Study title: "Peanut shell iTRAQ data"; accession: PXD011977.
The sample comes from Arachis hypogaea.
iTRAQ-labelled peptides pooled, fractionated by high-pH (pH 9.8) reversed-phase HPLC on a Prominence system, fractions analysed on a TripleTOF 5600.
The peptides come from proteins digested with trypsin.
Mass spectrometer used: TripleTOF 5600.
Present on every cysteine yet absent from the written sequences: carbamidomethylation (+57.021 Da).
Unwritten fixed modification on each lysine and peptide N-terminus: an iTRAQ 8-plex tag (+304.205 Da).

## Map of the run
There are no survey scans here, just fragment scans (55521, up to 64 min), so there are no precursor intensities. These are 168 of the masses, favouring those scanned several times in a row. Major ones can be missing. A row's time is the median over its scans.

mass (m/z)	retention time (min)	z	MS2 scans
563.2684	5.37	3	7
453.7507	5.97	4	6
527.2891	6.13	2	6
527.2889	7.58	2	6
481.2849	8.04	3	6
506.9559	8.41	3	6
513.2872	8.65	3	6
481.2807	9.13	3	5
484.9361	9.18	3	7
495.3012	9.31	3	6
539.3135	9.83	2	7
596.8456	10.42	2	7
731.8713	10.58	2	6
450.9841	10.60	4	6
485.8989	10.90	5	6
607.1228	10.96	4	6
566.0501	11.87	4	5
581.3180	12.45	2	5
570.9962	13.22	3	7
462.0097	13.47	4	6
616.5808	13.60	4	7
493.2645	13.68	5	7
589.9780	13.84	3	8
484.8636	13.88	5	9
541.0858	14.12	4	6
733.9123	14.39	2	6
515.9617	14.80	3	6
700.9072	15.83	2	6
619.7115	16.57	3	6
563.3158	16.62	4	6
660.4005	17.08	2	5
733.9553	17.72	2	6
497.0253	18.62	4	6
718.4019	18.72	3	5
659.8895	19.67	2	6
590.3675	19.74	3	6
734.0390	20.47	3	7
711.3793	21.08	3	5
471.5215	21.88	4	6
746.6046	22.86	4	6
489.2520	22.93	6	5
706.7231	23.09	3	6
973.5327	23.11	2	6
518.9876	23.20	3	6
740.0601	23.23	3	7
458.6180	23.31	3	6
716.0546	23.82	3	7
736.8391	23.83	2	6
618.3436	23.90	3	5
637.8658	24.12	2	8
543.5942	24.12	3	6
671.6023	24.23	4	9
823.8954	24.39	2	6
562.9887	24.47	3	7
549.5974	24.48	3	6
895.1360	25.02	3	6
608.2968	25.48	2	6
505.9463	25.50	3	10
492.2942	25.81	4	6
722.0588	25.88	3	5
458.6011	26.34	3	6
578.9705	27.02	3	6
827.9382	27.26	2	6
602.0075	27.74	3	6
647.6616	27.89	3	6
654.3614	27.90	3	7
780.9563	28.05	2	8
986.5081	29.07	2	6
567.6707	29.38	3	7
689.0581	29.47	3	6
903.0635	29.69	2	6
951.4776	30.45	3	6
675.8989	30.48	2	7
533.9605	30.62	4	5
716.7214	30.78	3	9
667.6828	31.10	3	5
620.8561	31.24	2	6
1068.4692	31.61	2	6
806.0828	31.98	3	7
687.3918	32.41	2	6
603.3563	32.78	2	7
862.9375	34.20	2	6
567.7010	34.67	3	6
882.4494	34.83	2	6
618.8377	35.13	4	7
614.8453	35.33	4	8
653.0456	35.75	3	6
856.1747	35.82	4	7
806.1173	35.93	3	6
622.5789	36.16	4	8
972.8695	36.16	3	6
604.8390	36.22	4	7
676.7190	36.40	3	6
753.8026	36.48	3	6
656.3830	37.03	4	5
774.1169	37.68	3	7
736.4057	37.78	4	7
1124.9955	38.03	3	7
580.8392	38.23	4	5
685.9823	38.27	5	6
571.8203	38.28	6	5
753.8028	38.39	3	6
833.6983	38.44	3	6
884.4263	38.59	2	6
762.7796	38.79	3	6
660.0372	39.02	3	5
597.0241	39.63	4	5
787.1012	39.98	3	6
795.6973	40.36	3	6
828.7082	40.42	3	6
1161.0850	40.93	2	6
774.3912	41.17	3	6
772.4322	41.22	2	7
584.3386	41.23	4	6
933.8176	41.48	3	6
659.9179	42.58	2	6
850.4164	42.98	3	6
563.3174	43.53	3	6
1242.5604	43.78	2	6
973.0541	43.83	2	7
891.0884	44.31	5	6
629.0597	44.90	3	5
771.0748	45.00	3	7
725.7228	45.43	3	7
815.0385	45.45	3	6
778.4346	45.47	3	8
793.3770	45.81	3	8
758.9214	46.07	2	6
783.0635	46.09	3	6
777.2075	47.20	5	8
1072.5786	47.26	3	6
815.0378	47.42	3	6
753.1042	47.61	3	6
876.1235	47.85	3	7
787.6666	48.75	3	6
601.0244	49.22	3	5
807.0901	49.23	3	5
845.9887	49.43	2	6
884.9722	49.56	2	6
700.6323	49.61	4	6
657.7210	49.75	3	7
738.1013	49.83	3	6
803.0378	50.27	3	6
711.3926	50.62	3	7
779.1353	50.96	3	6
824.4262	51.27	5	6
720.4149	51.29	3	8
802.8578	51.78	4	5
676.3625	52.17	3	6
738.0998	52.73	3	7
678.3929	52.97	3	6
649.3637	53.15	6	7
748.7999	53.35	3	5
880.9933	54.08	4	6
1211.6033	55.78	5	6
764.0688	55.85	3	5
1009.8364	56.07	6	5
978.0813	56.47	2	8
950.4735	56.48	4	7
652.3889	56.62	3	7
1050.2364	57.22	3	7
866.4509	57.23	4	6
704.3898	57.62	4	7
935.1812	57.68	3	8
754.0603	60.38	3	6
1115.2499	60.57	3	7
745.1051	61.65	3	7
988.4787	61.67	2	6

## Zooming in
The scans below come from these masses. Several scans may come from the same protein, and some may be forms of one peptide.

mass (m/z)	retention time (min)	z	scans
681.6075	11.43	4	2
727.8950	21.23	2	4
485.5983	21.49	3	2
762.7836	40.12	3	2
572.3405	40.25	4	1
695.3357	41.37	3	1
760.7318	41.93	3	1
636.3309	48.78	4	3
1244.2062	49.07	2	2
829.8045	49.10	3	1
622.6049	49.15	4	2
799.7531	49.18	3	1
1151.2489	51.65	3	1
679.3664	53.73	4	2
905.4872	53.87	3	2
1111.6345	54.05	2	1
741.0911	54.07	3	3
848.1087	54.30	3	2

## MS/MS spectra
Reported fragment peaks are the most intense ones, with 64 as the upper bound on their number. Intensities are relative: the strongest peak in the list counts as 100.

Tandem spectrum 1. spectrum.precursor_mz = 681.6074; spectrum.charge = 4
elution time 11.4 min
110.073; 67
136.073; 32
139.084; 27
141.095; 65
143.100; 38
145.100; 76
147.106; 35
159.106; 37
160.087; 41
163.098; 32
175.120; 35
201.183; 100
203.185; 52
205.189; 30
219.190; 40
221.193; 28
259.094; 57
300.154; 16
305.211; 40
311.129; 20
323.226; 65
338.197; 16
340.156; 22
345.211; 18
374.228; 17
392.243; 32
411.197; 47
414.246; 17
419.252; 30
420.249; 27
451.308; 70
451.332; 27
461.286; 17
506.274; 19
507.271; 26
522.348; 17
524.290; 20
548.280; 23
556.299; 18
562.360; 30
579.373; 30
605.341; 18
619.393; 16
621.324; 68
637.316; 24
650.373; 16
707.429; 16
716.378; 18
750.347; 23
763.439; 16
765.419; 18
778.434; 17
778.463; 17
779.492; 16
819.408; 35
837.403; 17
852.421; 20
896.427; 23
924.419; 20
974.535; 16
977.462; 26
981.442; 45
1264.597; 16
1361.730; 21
Sequence: SN[+0.9840]NESSGPSGSLPQNAIAQQK, probability 0.85 / SNN[+0.9840]ESSGPSGSLPQNAIAQQK, probability 0.10
The doubt is over which residue is modified.
Annotated peaks (best match): cleaved tag 305.211 | b1 392.243 | b2 507.271 | y2-NH3 562.360 | y2 579.373 | b3 621.324 | y3 707.429 | b4 750.347 | y4 778.463 | b5 837.403 | a6 896.427 | b6 924.419 | b7 981.442

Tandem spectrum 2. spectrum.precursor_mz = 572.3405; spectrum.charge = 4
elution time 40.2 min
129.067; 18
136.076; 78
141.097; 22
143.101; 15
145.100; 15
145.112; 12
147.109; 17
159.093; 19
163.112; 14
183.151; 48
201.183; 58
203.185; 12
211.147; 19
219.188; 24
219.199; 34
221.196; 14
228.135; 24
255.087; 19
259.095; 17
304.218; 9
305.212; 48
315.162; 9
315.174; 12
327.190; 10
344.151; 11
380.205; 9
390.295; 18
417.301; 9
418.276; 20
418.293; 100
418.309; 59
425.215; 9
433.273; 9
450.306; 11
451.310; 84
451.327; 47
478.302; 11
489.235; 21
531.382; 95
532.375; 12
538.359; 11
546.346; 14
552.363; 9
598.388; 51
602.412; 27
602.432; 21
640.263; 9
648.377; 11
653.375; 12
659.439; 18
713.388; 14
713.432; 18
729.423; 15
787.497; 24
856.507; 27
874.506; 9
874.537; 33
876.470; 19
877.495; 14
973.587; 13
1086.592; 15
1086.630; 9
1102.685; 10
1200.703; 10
Sequence: LIAGQSVQVPIYDFK, probability 0.99
Annotated peaks: Imm-Y 136.076 | internal VQ 228.135 | cleaved tag 305.212 | internal QSV 315.162 | a1 390.295 | b1 418.293 | y1 451.310 | internal PIYD 489.235 | b2 531.382 | y2 598.388 | b3 602.412 | y8-H2O(2+) 648.377 | b4 659.439 | b5 787.497 | b6-H2O 856.507 | b6 874.537 | y4 876.470 | b7 973.587 | y6 1086.630 | b9 1200.703

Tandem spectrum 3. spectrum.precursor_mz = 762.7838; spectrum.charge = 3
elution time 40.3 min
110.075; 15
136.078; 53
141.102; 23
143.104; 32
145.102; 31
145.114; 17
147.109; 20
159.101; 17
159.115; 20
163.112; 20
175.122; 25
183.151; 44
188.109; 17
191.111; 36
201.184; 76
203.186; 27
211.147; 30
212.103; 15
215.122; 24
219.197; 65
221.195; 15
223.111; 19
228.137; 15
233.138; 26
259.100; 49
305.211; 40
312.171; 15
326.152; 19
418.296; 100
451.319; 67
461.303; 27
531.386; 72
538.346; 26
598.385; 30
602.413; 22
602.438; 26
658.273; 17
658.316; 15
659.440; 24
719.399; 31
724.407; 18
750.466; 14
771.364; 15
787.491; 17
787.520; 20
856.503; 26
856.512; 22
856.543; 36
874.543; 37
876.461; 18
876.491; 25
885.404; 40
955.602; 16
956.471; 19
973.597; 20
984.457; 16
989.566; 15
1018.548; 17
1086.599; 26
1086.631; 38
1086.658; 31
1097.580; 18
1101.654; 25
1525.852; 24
Same neutral mass as scan 2, in a different charge state and at about the same time. Recurring here: scan 2's b2, b3, b4, b5, b6, b7, y1 and y2.
Sequence: LIAGQSVQVPIYDFK, probability 0.99
Annotated peaks: Imm-Y 136.078 | cleaved tag 305.211 | b1 418.296 | y1 451.319 | b2 531.386 | y2 598.385 | b3 602.413 | b4 659.440 | b5 787.491 | b6-H2O 856.512 | b6 874.543 | y4 876.491 | b7-H2O 955.602 | b7 973.597 | y5 989.566 | y6 1086.599 | b8 1101.654

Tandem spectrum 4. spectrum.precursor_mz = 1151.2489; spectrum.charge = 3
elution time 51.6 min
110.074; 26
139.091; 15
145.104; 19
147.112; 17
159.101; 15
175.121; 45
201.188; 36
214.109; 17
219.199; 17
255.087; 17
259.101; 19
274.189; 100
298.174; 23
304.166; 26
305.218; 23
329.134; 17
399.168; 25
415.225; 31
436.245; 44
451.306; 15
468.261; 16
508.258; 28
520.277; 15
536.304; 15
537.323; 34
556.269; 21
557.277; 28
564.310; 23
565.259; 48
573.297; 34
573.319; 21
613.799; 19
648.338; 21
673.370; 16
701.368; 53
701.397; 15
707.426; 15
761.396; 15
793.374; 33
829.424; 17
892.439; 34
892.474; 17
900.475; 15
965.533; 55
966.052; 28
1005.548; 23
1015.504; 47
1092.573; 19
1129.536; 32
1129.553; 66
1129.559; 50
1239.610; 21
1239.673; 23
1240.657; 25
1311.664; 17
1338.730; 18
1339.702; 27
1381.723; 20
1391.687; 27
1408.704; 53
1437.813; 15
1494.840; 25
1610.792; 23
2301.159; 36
Sequence: MGAHQADNPLSLASNSDVVFSIVGYPSDVR selected as M+1, probability 0.85 / MGAHQADNPLSLASN[+0.9840]SDVVFSIVGYPSDVR, probability 0.10
Deamidation and a 13C precursor both add about 1 Da.
Annotated peaks (best match): Imm-H 110.074 | y1 175.121 | y2 274.189 | b5(2+) 415.225 | b1 436.245 | b7(2+) 508.258 | y5-NH3 556.269 | y5-NH3 M+1 557.277 | b3 564.310 | y5 573.297 | b9(2+) 613.799 | b4 701.368 | b12-H2O(2+) 761.396 | y7 793.374 | b5 829.424 | y8 892.439 | b6 900.475 | y9 1005.548 | b7 1015.504 | y10 1092.573 | b8 1129.536 | y25(2+) 1311.664 | y12 1338.730 | b11-H2O 1408.704

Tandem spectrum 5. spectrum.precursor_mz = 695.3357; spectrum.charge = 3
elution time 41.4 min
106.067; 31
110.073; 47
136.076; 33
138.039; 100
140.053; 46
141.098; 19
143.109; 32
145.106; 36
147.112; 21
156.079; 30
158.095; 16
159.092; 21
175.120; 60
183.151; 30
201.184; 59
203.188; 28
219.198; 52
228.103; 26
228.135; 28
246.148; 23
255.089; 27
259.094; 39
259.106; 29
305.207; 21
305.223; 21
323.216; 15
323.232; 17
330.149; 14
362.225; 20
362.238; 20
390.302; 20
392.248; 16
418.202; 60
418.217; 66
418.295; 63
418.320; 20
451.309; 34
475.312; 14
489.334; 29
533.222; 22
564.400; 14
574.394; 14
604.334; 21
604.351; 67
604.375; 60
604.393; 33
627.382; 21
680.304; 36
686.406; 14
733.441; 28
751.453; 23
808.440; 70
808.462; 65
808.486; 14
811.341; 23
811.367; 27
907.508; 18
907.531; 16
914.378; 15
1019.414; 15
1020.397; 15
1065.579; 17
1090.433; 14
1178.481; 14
Sequence: LADFGVSACM[+15.9949]FDTGDR selected as M+2, probability 0.55 / something unlisted, probability 0.45
Annotated peaks: y1-NH3 158.095 | y1 175.120 | a1 390.302 | b1 418.295 | b2 489.334 | b3 604.351 | b5 808.440 | b6 907.508 | b8 1065.579

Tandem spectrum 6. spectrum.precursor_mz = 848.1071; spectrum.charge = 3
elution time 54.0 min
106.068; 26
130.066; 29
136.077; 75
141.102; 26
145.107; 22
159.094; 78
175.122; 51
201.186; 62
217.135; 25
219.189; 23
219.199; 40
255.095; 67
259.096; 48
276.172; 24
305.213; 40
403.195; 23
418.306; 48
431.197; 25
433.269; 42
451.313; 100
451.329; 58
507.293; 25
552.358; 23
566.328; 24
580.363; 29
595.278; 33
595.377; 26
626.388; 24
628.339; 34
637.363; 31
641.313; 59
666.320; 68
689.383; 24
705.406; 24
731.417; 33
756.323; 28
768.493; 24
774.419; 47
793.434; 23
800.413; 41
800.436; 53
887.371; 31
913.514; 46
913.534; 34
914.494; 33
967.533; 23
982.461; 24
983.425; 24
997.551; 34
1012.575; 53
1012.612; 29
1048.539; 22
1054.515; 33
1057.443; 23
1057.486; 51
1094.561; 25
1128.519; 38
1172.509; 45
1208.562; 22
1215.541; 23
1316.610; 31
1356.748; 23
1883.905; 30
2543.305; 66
Sequence: QFGYIVLTTSAGIMDHEEAR, probability 0.99
Annotated peaks: Imm-Y 136.077 | y1 175.122 | cleaved tag 305.213 | b1 433.269 | b3 637.363 | y6 756.323 | b4 800.413 | y7 887.371 | b5 913.514 | y8-NH3 983.425 | b6 1012.575 | y9 1057.486 | y10 1128.519 | y11 1215.541 | y12 1316.610

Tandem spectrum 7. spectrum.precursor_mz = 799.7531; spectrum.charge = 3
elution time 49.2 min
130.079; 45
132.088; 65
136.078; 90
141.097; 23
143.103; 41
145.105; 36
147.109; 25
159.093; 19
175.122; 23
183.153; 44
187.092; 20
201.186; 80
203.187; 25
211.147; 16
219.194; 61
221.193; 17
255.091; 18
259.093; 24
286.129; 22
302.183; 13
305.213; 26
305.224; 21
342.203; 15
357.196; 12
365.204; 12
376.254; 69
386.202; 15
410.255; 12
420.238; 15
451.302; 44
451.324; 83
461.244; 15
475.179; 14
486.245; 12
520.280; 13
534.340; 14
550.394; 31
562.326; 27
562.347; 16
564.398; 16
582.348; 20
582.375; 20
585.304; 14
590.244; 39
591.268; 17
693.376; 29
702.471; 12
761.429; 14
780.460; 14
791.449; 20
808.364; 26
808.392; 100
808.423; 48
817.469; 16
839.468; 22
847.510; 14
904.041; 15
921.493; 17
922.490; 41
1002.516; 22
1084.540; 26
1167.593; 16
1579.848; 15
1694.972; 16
Sequence: AWMDIYTPIYEQMK, probability 0.99
Annotated peaks: Imm-Y 136.078 | Imm-W 159.093 | cleaved tag 305.213 | b1 376.254 | y4(2+) 420.238 | y1 451.324 | a2 534.340 | b2 562.326 | y2 582.348 | b3 693.376 | b4 808.392 | y4 839.468 | b5 921.493 | y5 1002.516 | b6 1084.540 | b7-H2O 1167.593

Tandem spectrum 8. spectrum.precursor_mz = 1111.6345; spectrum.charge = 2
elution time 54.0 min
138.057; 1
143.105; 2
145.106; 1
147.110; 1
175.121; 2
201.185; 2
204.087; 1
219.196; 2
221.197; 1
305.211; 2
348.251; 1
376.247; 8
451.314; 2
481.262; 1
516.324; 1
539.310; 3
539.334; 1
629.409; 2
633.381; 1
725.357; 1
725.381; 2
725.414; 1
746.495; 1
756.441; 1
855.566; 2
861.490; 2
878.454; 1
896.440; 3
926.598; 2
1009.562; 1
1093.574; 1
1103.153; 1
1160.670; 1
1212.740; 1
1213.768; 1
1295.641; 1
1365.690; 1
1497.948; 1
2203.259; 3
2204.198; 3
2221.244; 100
Sequence: AYGEGNLGTQALILVLER selected as M+1, probability 0.99
Annotated peaks: y1 175.121 | cleaved tag 305.211 | a1 348.251 | b1 376.247 | y4 516.324 | b2 539.310 | y5 629.409 | b4 725.381 | y7 855.566 | b6 896.440 | y8 926.598 | y11 1212.740 | b10 1295.641 | p 2221.244

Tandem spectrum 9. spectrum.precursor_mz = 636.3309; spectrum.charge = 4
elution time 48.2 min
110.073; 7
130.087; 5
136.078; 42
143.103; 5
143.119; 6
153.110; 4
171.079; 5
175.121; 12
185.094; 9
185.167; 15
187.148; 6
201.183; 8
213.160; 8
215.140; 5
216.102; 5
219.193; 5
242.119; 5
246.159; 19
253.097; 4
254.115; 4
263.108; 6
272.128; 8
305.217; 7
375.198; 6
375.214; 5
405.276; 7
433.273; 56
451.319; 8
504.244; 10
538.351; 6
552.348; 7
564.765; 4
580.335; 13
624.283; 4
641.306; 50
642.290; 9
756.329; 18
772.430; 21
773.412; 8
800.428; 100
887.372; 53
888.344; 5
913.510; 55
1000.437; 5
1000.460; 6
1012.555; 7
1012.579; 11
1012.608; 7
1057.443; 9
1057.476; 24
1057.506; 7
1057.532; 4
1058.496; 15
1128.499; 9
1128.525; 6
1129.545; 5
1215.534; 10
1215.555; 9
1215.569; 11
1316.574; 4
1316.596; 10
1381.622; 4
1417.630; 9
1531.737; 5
The same neutral mass as scan 6, at another charge, but 6 min earlier. Shared peaks include scan 6's b6, y1, y6, y7, y9, y10, y11 and y12.
Sequence: QFGYIVLTTSAGIMDHEEAR, probability 0.99
Annotated peaks: Imm-H 110.073 | Imm-Y 136.078 | y1 175.121 | internal IV-CO 185.167 | internal IV 213.160 | internal LT 215.140 | y2 246.159 | internal DH 253.097 | cleaved tag 305.217 | y3 375.198 | a1 405.276 | b1 433.273 | y4 504.244 | a2 552.348 | y10(2+) 564.765 | b2 580.335 | y5-NH3 624.283 | y5 641.306 | y6 756.329 | a4 772.430 | b4 800.428 | y7 887.372 | b5 913.510 | y8 1000.460 | b6 1012.579 | y9 1057.476 | y10 1128.499 | y11 1215.534 | y12 1316.596 | y13 1417.630

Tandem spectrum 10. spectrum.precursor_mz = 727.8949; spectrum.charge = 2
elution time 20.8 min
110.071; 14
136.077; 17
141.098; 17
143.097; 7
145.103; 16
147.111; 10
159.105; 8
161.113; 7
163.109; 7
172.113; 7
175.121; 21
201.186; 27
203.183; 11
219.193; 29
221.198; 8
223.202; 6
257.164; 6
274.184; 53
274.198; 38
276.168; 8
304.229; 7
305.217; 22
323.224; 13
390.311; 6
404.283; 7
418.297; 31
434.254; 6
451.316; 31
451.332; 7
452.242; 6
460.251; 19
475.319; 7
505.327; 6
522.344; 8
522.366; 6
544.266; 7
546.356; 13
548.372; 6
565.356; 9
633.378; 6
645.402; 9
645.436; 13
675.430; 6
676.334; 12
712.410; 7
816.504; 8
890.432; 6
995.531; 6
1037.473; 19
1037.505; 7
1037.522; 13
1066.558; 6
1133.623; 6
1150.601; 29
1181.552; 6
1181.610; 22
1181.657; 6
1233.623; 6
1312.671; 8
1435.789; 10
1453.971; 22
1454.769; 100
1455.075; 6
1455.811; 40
Sequence: IFVDTDADVR, probability 0.99
Annotated peaks: y1 175.121 | y2-NH3 257.164 | y2 274.184 | b1 418.297 | y4 460.251 | b2 565.356 | y6 676.334 | y8 890.432 | b6 995.531 | y9 1037.505 | b7 1066.558 | b8 1181.610

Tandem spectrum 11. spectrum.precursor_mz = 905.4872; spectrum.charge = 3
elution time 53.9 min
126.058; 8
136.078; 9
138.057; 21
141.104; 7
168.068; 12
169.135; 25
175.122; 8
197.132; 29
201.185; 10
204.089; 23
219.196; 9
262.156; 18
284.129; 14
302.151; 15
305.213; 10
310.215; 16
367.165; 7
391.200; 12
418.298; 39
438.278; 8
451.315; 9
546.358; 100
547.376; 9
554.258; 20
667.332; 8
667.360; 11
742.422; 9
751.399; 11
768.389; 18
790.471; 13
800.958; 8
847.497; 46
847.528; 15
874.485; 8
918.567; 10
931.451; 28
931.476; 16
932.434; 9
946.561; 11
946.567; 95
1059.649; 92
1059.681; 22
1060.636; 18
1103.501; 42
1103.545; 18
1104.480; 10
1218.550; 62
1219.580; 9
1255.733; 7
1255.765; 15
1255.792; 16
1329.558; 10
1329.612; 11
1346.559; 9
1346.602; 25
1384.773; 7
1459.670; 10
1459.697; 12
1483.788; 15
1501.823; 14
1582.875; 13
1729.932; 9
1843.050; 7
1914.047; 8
Sequence: LQPFGVLPVIQDGDYTLYESR, probability 0.99
Annotated peaks: Imm-Y 136.078 | y1 175.122 | y2 262.156 | internal PFG 302.151 | cleaved tag 305.213 | internal VLP 310.215 | y3 391.200 | b1 418.298 | b2 546.358 | y4 554.258 | y5 667.332 | y6 768.389 | b4 790.471 | b5 847.497 | a6 918.567 | y7 931.451 | b6 946.567 | b7 1059.649 | y9 1103.501 | y10 1218.550 | b9 1255.765 | y11-NH3 1329.558 | y11 1346.602 | y12 1459.670

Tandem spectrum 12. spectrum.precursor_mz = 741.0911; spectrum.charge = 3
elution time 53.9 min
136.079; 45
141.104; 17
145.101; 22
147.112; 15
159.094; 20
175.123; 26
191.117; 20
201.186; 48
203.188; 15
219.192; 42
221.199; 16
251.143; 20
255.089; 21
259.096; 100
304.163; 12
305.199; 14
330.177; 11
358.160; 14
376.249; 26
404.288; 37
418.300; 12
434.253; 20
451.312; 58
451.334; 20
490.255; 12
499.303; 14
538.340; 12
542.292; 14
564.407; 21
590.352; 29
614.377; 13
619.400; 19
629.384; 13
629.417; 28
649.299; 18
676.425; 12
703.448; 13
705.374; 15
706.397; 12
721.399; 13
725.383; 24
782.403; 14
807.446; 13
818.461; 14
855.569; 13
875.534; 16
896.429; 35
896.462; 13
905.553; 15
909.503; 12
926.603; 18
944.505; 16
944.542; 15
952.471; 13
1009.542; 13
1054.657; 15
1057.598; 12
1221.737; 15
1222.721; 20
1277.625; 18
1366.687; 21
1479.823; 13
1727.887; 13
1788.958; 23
Sequence: AYGEGNLGTQALILVLER, probability 0.99
Annotated peaks: y2 304.163 | b1 376.249 | b4 725.383 | b5 782.403 | y7 855.569 | b6 896.429 | y8 926.603 | b7 1009.542 | y9 1054.657 | b10-H2O 1277.625 | b11 1366.687

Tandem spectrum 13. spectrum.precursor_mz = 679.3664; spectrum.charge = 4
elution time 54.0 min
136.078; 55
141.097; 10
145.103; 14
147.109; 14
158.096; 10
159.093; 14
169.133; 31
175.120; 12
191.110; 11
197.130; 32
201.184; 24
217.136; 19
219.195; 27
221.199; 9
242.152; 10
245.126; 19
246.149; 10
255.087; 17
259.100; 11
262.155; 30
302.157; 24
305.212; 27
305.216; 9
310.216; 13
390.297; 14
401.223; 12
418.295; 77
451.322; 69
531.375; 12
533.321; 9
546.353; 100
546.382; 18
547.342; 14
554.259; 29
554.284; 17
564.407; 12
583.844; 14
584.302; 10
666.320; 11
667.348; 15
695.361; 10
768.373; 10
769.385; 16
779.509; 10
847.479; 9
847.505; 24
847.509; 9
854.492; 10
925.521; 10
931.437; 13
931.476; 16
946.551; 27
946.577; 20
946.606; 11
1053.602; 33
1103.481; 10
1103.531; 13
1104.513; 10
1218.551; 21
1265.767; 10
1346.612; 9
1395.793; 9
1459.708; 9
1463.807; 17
Same neutral mass as scan 11, in a different charge state and at about the same time. Recurring here: scan 11's y1, y2, y4, y5, y7, y9, y10 and y11.
Sequence: LQPFGVLPVIQDGDYTLYESR, probability 0.99
Annotated peaks: Imm-Y 136.078 | y1-NH3 158.096 | y1 175.120 | y2-NH3 245.126 | y2 262.155 | cleaved tag 305.216 | internal VLP 310.216 | a1 390.297 | internal PFGV 401.223 | b1 418.295 | b2 546.353 | y4 554.259 | y5 667.348 | b5 847.505 | y7 931.437 | b6 946.577 | y9 1103.481 | y10 1218.551 | y11 1346.612 | y12 1459.708

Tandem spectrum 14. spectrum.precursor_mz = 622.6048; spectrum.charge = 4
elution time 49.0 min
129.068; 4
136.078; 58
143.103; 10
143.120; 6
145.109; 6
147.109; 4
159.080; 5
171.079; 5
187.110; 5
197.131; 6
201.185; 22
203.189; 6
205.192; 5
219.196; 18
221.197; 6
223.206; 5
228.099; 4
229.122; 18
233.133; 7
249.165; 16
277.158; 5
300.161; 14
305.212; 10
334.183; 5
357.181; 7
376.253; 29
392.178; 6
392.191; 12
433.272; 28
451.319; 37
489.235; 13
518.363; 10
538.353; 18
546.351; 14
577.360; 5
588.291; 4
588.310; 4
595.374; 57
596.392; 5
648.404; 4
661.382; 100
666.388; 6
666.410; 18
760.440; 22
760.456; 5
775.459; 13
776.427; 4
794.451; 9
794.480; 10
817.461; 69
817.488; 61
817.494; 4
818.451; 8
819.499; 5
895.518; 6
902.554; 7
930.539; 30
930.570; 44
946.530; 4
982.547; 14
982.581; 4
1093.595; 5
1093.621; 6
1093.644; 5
Sequence: AGLDVGLYLDAISTGAAGSK, probability 0.99
Annotated peaks: Imm-Y 136.078 | internal LY 277.158 | cleaved tag 305.212 | b1 376.253 | b2 433.272 | y1 451.319 | a3 518.363 | y2 538.353 | b3 546.351 | y3-H2O 577.360 | y3 595.374 | y4-H2O 648.404 | b4 661.382 | y4 666.410 | b5 760.456 | y6 794.480 | b6 817.461 | y7 895.518 | b7 930.570 | y8 982.547 | b8 1093.621

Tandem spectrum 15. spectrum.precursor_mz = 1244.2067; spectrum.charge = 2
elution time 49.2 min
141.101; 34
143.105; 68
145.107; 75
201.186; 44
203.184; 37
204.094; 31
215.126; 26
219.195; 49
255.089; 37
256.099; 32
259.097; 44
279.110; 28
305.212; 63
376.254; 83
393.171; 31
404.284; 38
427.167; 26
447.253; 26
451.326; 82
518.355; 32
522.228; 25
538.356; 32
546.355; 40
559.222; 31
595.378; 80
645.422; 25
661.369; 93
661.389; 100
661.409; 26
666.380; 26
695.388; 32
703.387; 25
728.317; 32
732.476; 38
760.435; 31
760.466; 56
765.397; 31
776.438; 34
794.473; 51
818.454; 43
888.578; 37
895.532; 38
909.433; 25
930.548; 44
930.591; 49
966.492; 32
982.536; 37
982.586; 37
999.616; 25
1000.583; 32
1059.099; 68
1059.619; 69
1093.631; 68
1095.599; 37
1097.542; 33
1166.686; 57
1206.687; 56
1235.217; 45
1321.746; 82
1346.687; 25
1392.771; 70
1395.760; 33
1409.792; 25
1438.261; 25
Same neutral mass as scan 14, at another charge and at about the same time. Shared peaks include scan 14's b5, b8, y1, y2, y3, y6, y7 and y8.
Sequence: AGLDVGLYLDAISTGAAGSK, probability 0.99
Annotated peaks: b1 376.254 | y1 451.326 | a3 518.355 | y2 538.356 | b3 546.355 | y3 595.378 | b4 661.389 | b5 760.466 | y6 794.473 | y7 895.532 | b7 930.548 | y8 982.536 | b8 1093.631 | y10 1166.686 | b9 1206.687 | p-H2O(2+) 1235.217 | b10 1321.746 | b11 1392.771

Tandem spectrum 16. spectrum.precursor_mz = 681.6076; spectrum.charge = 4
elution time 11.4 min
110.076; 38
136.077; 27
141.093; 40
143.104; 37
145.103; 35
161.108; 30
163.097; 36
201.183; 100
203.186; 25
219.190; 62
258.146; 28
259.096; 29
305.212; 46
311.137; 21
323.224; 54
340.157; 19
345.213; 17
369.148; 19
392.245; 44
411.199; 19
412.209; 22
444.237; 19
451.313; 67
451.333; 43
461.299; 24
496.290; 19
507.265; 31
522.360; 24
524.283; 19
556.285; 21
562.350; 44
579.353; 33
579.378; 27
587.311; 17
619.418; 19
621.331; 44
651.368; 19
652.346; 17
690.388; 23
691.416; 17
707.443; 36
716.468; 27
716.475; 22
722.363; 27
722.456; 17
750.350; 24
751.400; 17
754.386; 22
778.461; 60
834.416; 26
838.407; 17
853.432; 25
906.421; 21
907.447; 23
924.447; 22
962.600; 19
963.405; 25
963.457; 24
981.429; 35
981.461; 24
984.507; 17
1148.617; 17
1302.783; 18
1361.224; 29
Same precursor as scan 1 and at about the same time. The peaks in common include that scan's b1, b2, b4, b7, y2, y3 and y4.
Sequence: SN[+0.9840]NESSGPSGSLPQNAIAQQK, probability 0.90 / SNN[+0.9840]ESSGPSGSLPQNAIAQQK, probability 0.10
The doubt is over which residue is modified.
Annotated peaks (best match): internal PQN 340.157 | b1 392.245 | y1 451.313 | b2 507.265 | y2-NH3 562.350 | y2 579.378 | y9(2+) 651.368 | y3-NH3 690.388 | y3 707.443 | b4 750.350 | y4 778.461 | b6-H2O 906.421 | y6 962.600 | b7-H2O 963.405 | b7 981.429

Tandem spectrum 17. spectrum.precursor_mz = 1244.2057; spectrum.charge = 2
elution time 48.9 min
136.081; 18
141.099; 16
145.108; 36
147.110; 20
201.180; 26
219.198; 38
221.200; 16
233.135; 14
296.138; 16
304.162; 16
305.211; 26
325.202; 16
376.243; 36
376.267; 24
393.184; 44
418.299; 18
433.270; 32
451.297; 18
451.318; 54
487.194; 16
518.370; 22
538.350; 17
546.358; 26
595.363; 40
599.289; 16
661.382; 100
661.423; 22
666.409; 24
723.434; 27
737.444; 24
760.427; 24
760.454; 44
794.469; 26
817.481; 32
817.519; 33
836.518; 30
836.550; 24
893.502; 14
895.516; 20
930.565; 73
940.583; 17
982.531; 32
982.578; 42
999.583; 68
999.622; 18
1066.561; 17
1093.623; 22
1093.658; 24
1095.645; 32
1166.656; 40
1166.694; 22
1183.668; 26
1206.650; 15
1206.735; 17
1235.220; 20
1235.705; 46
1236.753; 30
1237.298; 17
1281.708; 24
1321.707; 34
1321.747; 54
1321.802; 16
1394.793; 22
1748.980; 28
The same precursor as scan 15 and at about the same time. Shared peaks include scan 15's b7, b8, b10, y1, y2, y6, y7 and y8.
Sequence: AGLDVGLYLDAISTGAAGSK, probability 0.99
Annotated peaks: cleaved tag 305.211 | b1 376.243 | b2 433.270 | y1 451.318 | a3 518.370 | y2 538.350 | b3 546.358 | y3 595.363 | b4 661.382 | y4 666.409 | y5 737.444 | b5 760.454 | y6 794.469 | b6 817.481 | y7 895.516 | b7 930.565 | y8 982.531 | b8 1093.623 | y9 1095.645 | y10 1166.656 | p-NH3(2+) 1235.705 | y11 1281.708 | b10 1321.747 | y12 1394.793

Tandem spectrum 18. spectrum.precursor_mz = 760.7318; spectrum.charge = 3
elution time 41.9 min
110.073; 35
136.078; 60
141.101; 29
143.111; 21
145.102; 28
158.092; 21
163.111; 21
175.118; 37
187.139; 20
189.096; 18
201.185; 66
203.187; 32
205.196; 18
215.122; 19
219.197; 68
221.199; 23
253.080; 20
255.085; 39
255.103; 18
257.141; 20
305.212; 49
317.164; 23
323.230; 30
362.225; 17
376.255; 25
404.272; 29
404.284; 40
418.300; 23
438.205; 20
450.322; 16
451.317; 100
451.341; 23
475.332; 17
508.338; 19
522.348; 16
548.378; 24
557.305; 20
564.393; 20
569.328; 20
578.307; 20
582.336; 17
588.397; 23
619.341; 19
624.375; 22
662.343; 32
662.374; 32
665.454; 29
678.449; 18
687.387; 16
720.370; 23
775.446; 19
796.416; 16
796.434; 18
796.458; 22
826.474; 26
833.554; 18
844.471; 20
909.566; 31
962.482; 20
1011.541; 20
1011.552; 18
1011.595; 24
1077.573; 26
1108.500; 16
Sequence: IEDLSSQLQNQAAQQFR, probability 0.90
Annotated peaks: y1-NH3 158.092 | y1 175.118 | cleaved tag 305.212 | b1 418.300 | y4 578.307 | b3 662.374 | y6 720.370 | b4 775.446 | b5-H2O 844.471 | y8 962.482 | b7 1077.573

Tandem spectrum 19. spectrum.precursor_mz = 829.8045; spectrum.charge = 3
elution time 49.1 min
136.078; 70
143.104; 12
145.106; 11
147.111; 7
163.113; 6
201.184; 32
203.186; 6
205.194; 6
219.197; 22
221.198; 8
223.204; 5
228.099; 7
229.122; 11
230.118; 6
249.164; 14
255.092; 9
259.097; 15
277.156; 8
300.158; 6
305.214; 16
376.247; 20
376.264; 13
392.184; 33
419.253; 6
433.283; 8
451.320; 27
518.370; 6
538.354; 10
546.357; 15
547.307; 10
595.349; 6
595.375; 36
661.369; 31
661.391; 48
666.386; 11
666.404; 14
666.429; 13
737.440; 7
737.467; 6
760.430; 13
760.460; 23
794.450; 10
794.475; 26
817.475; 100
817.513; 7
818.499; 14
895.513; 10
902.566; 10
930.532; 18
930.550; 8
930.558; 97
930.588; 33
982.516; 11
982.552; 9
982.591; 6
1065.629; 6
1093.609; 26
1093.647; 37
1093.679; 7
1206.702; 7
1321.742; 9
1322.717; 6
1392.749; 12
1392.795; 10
The same neutral mass as scan 14, in a different charge state and at about the same time. The peaks in common include scan 14's b8, y1, y2, y3, y4, y6, y7 and y8.
Sequence: AGLDVGLYLDAISTGAAGSK, probability 0.99
Annotated peaks: Imm-Y 136.078 | internal LY 277.156 | internal LDA 300.158 | cleaved tag 305.214 | b1 376.247 | internal YLD 392.184 | y1 451.320 | a3 518.370 | y2 538.354 | b3 546.357 | y3 595.375 | b4 661.391 | y4 666.404 | y5 737.440 | b5 760.460 | y6 794.475 | b6 817.475 | y7 895.513 | a7 902.566 | b7 930.558 | y8 982.552 | a8 1065.629 | b8 1093.609 | b9 1206.702 | b10 1321.742 | b11 1392.749

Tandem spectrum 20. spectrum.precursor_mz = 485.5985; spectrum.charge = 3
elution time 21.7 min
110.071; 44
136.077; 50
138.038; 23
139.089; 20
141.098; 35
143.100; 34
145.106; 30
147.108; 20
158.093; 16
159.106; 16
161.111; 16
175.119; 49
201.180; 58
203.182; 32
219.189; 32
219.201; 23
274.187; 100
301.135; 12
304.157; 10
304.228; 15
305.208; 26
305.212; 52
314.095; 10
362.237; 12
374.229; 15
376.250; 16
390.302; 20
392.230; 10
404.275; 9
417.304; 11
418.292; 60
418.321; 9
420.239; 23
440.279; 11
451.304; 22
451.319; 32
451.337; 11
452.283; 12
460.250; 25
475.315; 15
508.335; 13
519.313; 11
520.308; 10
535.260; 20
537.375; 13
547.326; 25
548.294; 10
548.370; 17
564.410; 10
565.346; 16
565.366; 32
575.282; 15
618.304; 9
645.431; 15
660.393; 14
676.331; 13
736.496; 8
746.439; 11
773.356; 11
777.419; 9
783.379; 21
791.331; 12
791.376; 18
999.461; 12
Same neutral mass as scan 10, at another charge. The peaks in common include that scan's b1, b2, y1, y2, y4 and y6.
Sequence: IFVDTDADVR, probability 0.99
Annotated peaks: y1-NH3 158.093 | y1 175.119 | y2 274.187 | cleaved tag 305.212 | a1 390.302 | b1 418.292 | y4 460.250 | a2 537.375 | b2 565.366 | y5 575.282 | y6 676.331

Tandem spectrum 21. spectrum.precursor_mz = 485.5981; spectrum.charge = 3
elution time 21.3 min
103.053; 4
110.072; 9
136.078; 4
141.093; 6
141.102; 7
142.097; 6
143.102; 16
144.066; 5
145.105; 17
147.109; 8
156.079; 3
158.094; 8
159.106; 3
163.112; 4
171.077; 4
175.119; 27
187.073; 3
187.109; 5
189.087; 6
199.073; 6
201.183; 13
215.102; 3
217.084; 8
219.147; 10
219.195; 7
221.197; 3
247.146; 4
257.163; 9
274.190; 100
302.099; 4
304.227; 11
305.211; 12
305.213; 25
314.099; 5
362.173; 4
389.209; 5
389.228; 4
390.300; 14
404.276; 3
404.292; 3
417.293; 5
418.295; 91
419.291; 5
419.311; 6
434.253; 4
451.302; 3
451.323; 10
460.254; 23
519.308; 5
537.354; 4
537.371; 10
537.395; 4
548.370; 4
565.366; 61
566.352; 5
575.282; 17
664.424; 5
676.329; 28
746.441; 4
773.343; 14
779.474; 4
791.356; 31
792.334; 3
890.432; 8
The same precursor as scan 20 and at about the same time. Shared peaks include scan 20's b1, b2, y1, y2, y4, y5 and y6.
Sequence: IFVDTDADVR, probability 0.99
Annotated peaks: y1-NH3 158.094 | y1 175.119 | internal DA 187.073 | internal VD-CO 187.109 | internal DT-CO 189.087 | internal DT-H2O 199.073 | internal VD 215.102 | internal DT 217.084 | internal FV 247.146 | y2-NH3 257.163 | y2 274.190 | internal DAD 302.099 | cleaved tag 305.213 | internal FVD 362.173 | y3 389.209 | a1 390.300 | b1 418.295 | y4 460.254 | a2 537.371 | b2 565.366 | y5 575.282 | b3 664.424 | y6 676.329 | y7-H2O 773.343 | b4 779.474 | y7 791.356 | y8 890.432

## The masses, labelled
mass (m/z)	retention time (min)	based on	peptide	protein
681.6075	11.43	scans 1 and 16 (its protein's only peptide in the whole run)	SN[+0.9840]NESSGPSGSLPQNAIAQQK (site uncertain)	Protein kinase domain-containing protein (A0A444YZ99) (rests on one peptide)
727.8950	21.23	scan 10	IFVDTDADVR	Uridine kinase (A0A444YFN3)
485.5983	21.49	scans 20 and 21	IFVDTDADVR	Uridine kinase (A0A444YFN3)
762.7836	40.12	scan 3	LIAGQSVQVPIYDFK	a variant or close relative of Uridine kinase (A0A444YFN3)
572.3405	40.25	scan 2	LIAGQSVQVPIYDFK	a variant or close relative of Uridine kinase (A0A444YFN3)
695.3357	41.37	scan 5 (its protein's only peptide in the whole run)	LADFGVSACM[+15.9949]FDTGDR selected as M+2 (uncertain)	Protein kinase domain-containing protein (A0A444YZ99), if the peptide is right (rests on one peptide)
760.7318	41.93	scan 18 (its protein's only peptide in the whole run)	IEDLSSQLQNQAAQQFR	NAC-A/B domain-containing protein (A0A444X4F5) (rests on one peptide)
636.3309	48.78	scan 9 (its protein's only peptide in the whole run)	QFGYIVLTTSAGIMDHEEAR	30S ribosomal protein S8, chloroplastic (A0A444XVM3) (rests on one peptide)
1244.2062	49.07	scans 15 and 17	AGLDVGLYLDAISTGAAGSK	3-hydroxyisobutyrate dehydrogenase-like 1, mitochondrial (A0A445DY80)
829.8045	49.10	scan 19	AGLDVGLYLDAISTGAAGSK	3-hydroxyisobutyrate dehydrogenase-like 1, mitochondrial (A0A445DY80)
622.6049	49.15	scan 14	AGLDVGLYLDAISTGAAGSK	3-hydroxyisobutyrate dehydrogenase-like 1, mitochondrial (A0A445DY80)
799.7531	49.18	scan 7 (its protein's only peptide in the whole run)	AWMDIYTPIYEQMK	K Homology domain-containing protein (A0A445ANA6) (rests on one peptide)
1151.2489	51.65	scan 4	MGAHQADNPLSLASNSDVVFSIVGYPSDVR selected as M+1	3-hydroxyisobutyrate dehydrogenase-like 1, mitochondrial (A0A445DY80)
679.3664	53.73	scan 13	LQPFGVLPVIQDGDYTLYESR	glutathione transferase (A0A445BA28)
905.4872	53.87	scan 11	LQPFGVLPVIQDGDYTLYESR	glutathione transferase (A0A445BA28)
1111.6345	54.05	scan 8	AYGEGNLGTQALILVLER selected as M+1	3-hydroxyisobutyrate dehydrogenase-like 1, mitochondrial (A0A445DY80)
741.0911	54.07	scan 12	AYGEGNLGTQALILVLER	3-hydroxyisobutyrate dehydrogenase-like 1, mitochondrial (A0A445DY80)
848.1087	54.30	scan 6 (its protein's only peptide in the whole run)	QFGYIVLTTSAGIMDHEEAR	30S ribosomal protein S8, chloroplastic (A0A444XVM3) (rests on one peptide)

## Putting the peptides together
- Scans 2, 3, 10, 20 and 21: 2 peptides of Uridine kinase (Ahy_B07g088849, A0A444YFN3) or of its close relatives.
- Scans 4, 8, 12, 14, 15, 17 and 19: 3 peptides of 3-hydroxyisobutyrate dehydrogenase-like 1, mitochondrial (Ahy_A03g014502, A0A445DY80). These scans cover residues 76-105, 228-247 and 303-320 of its 333 residues.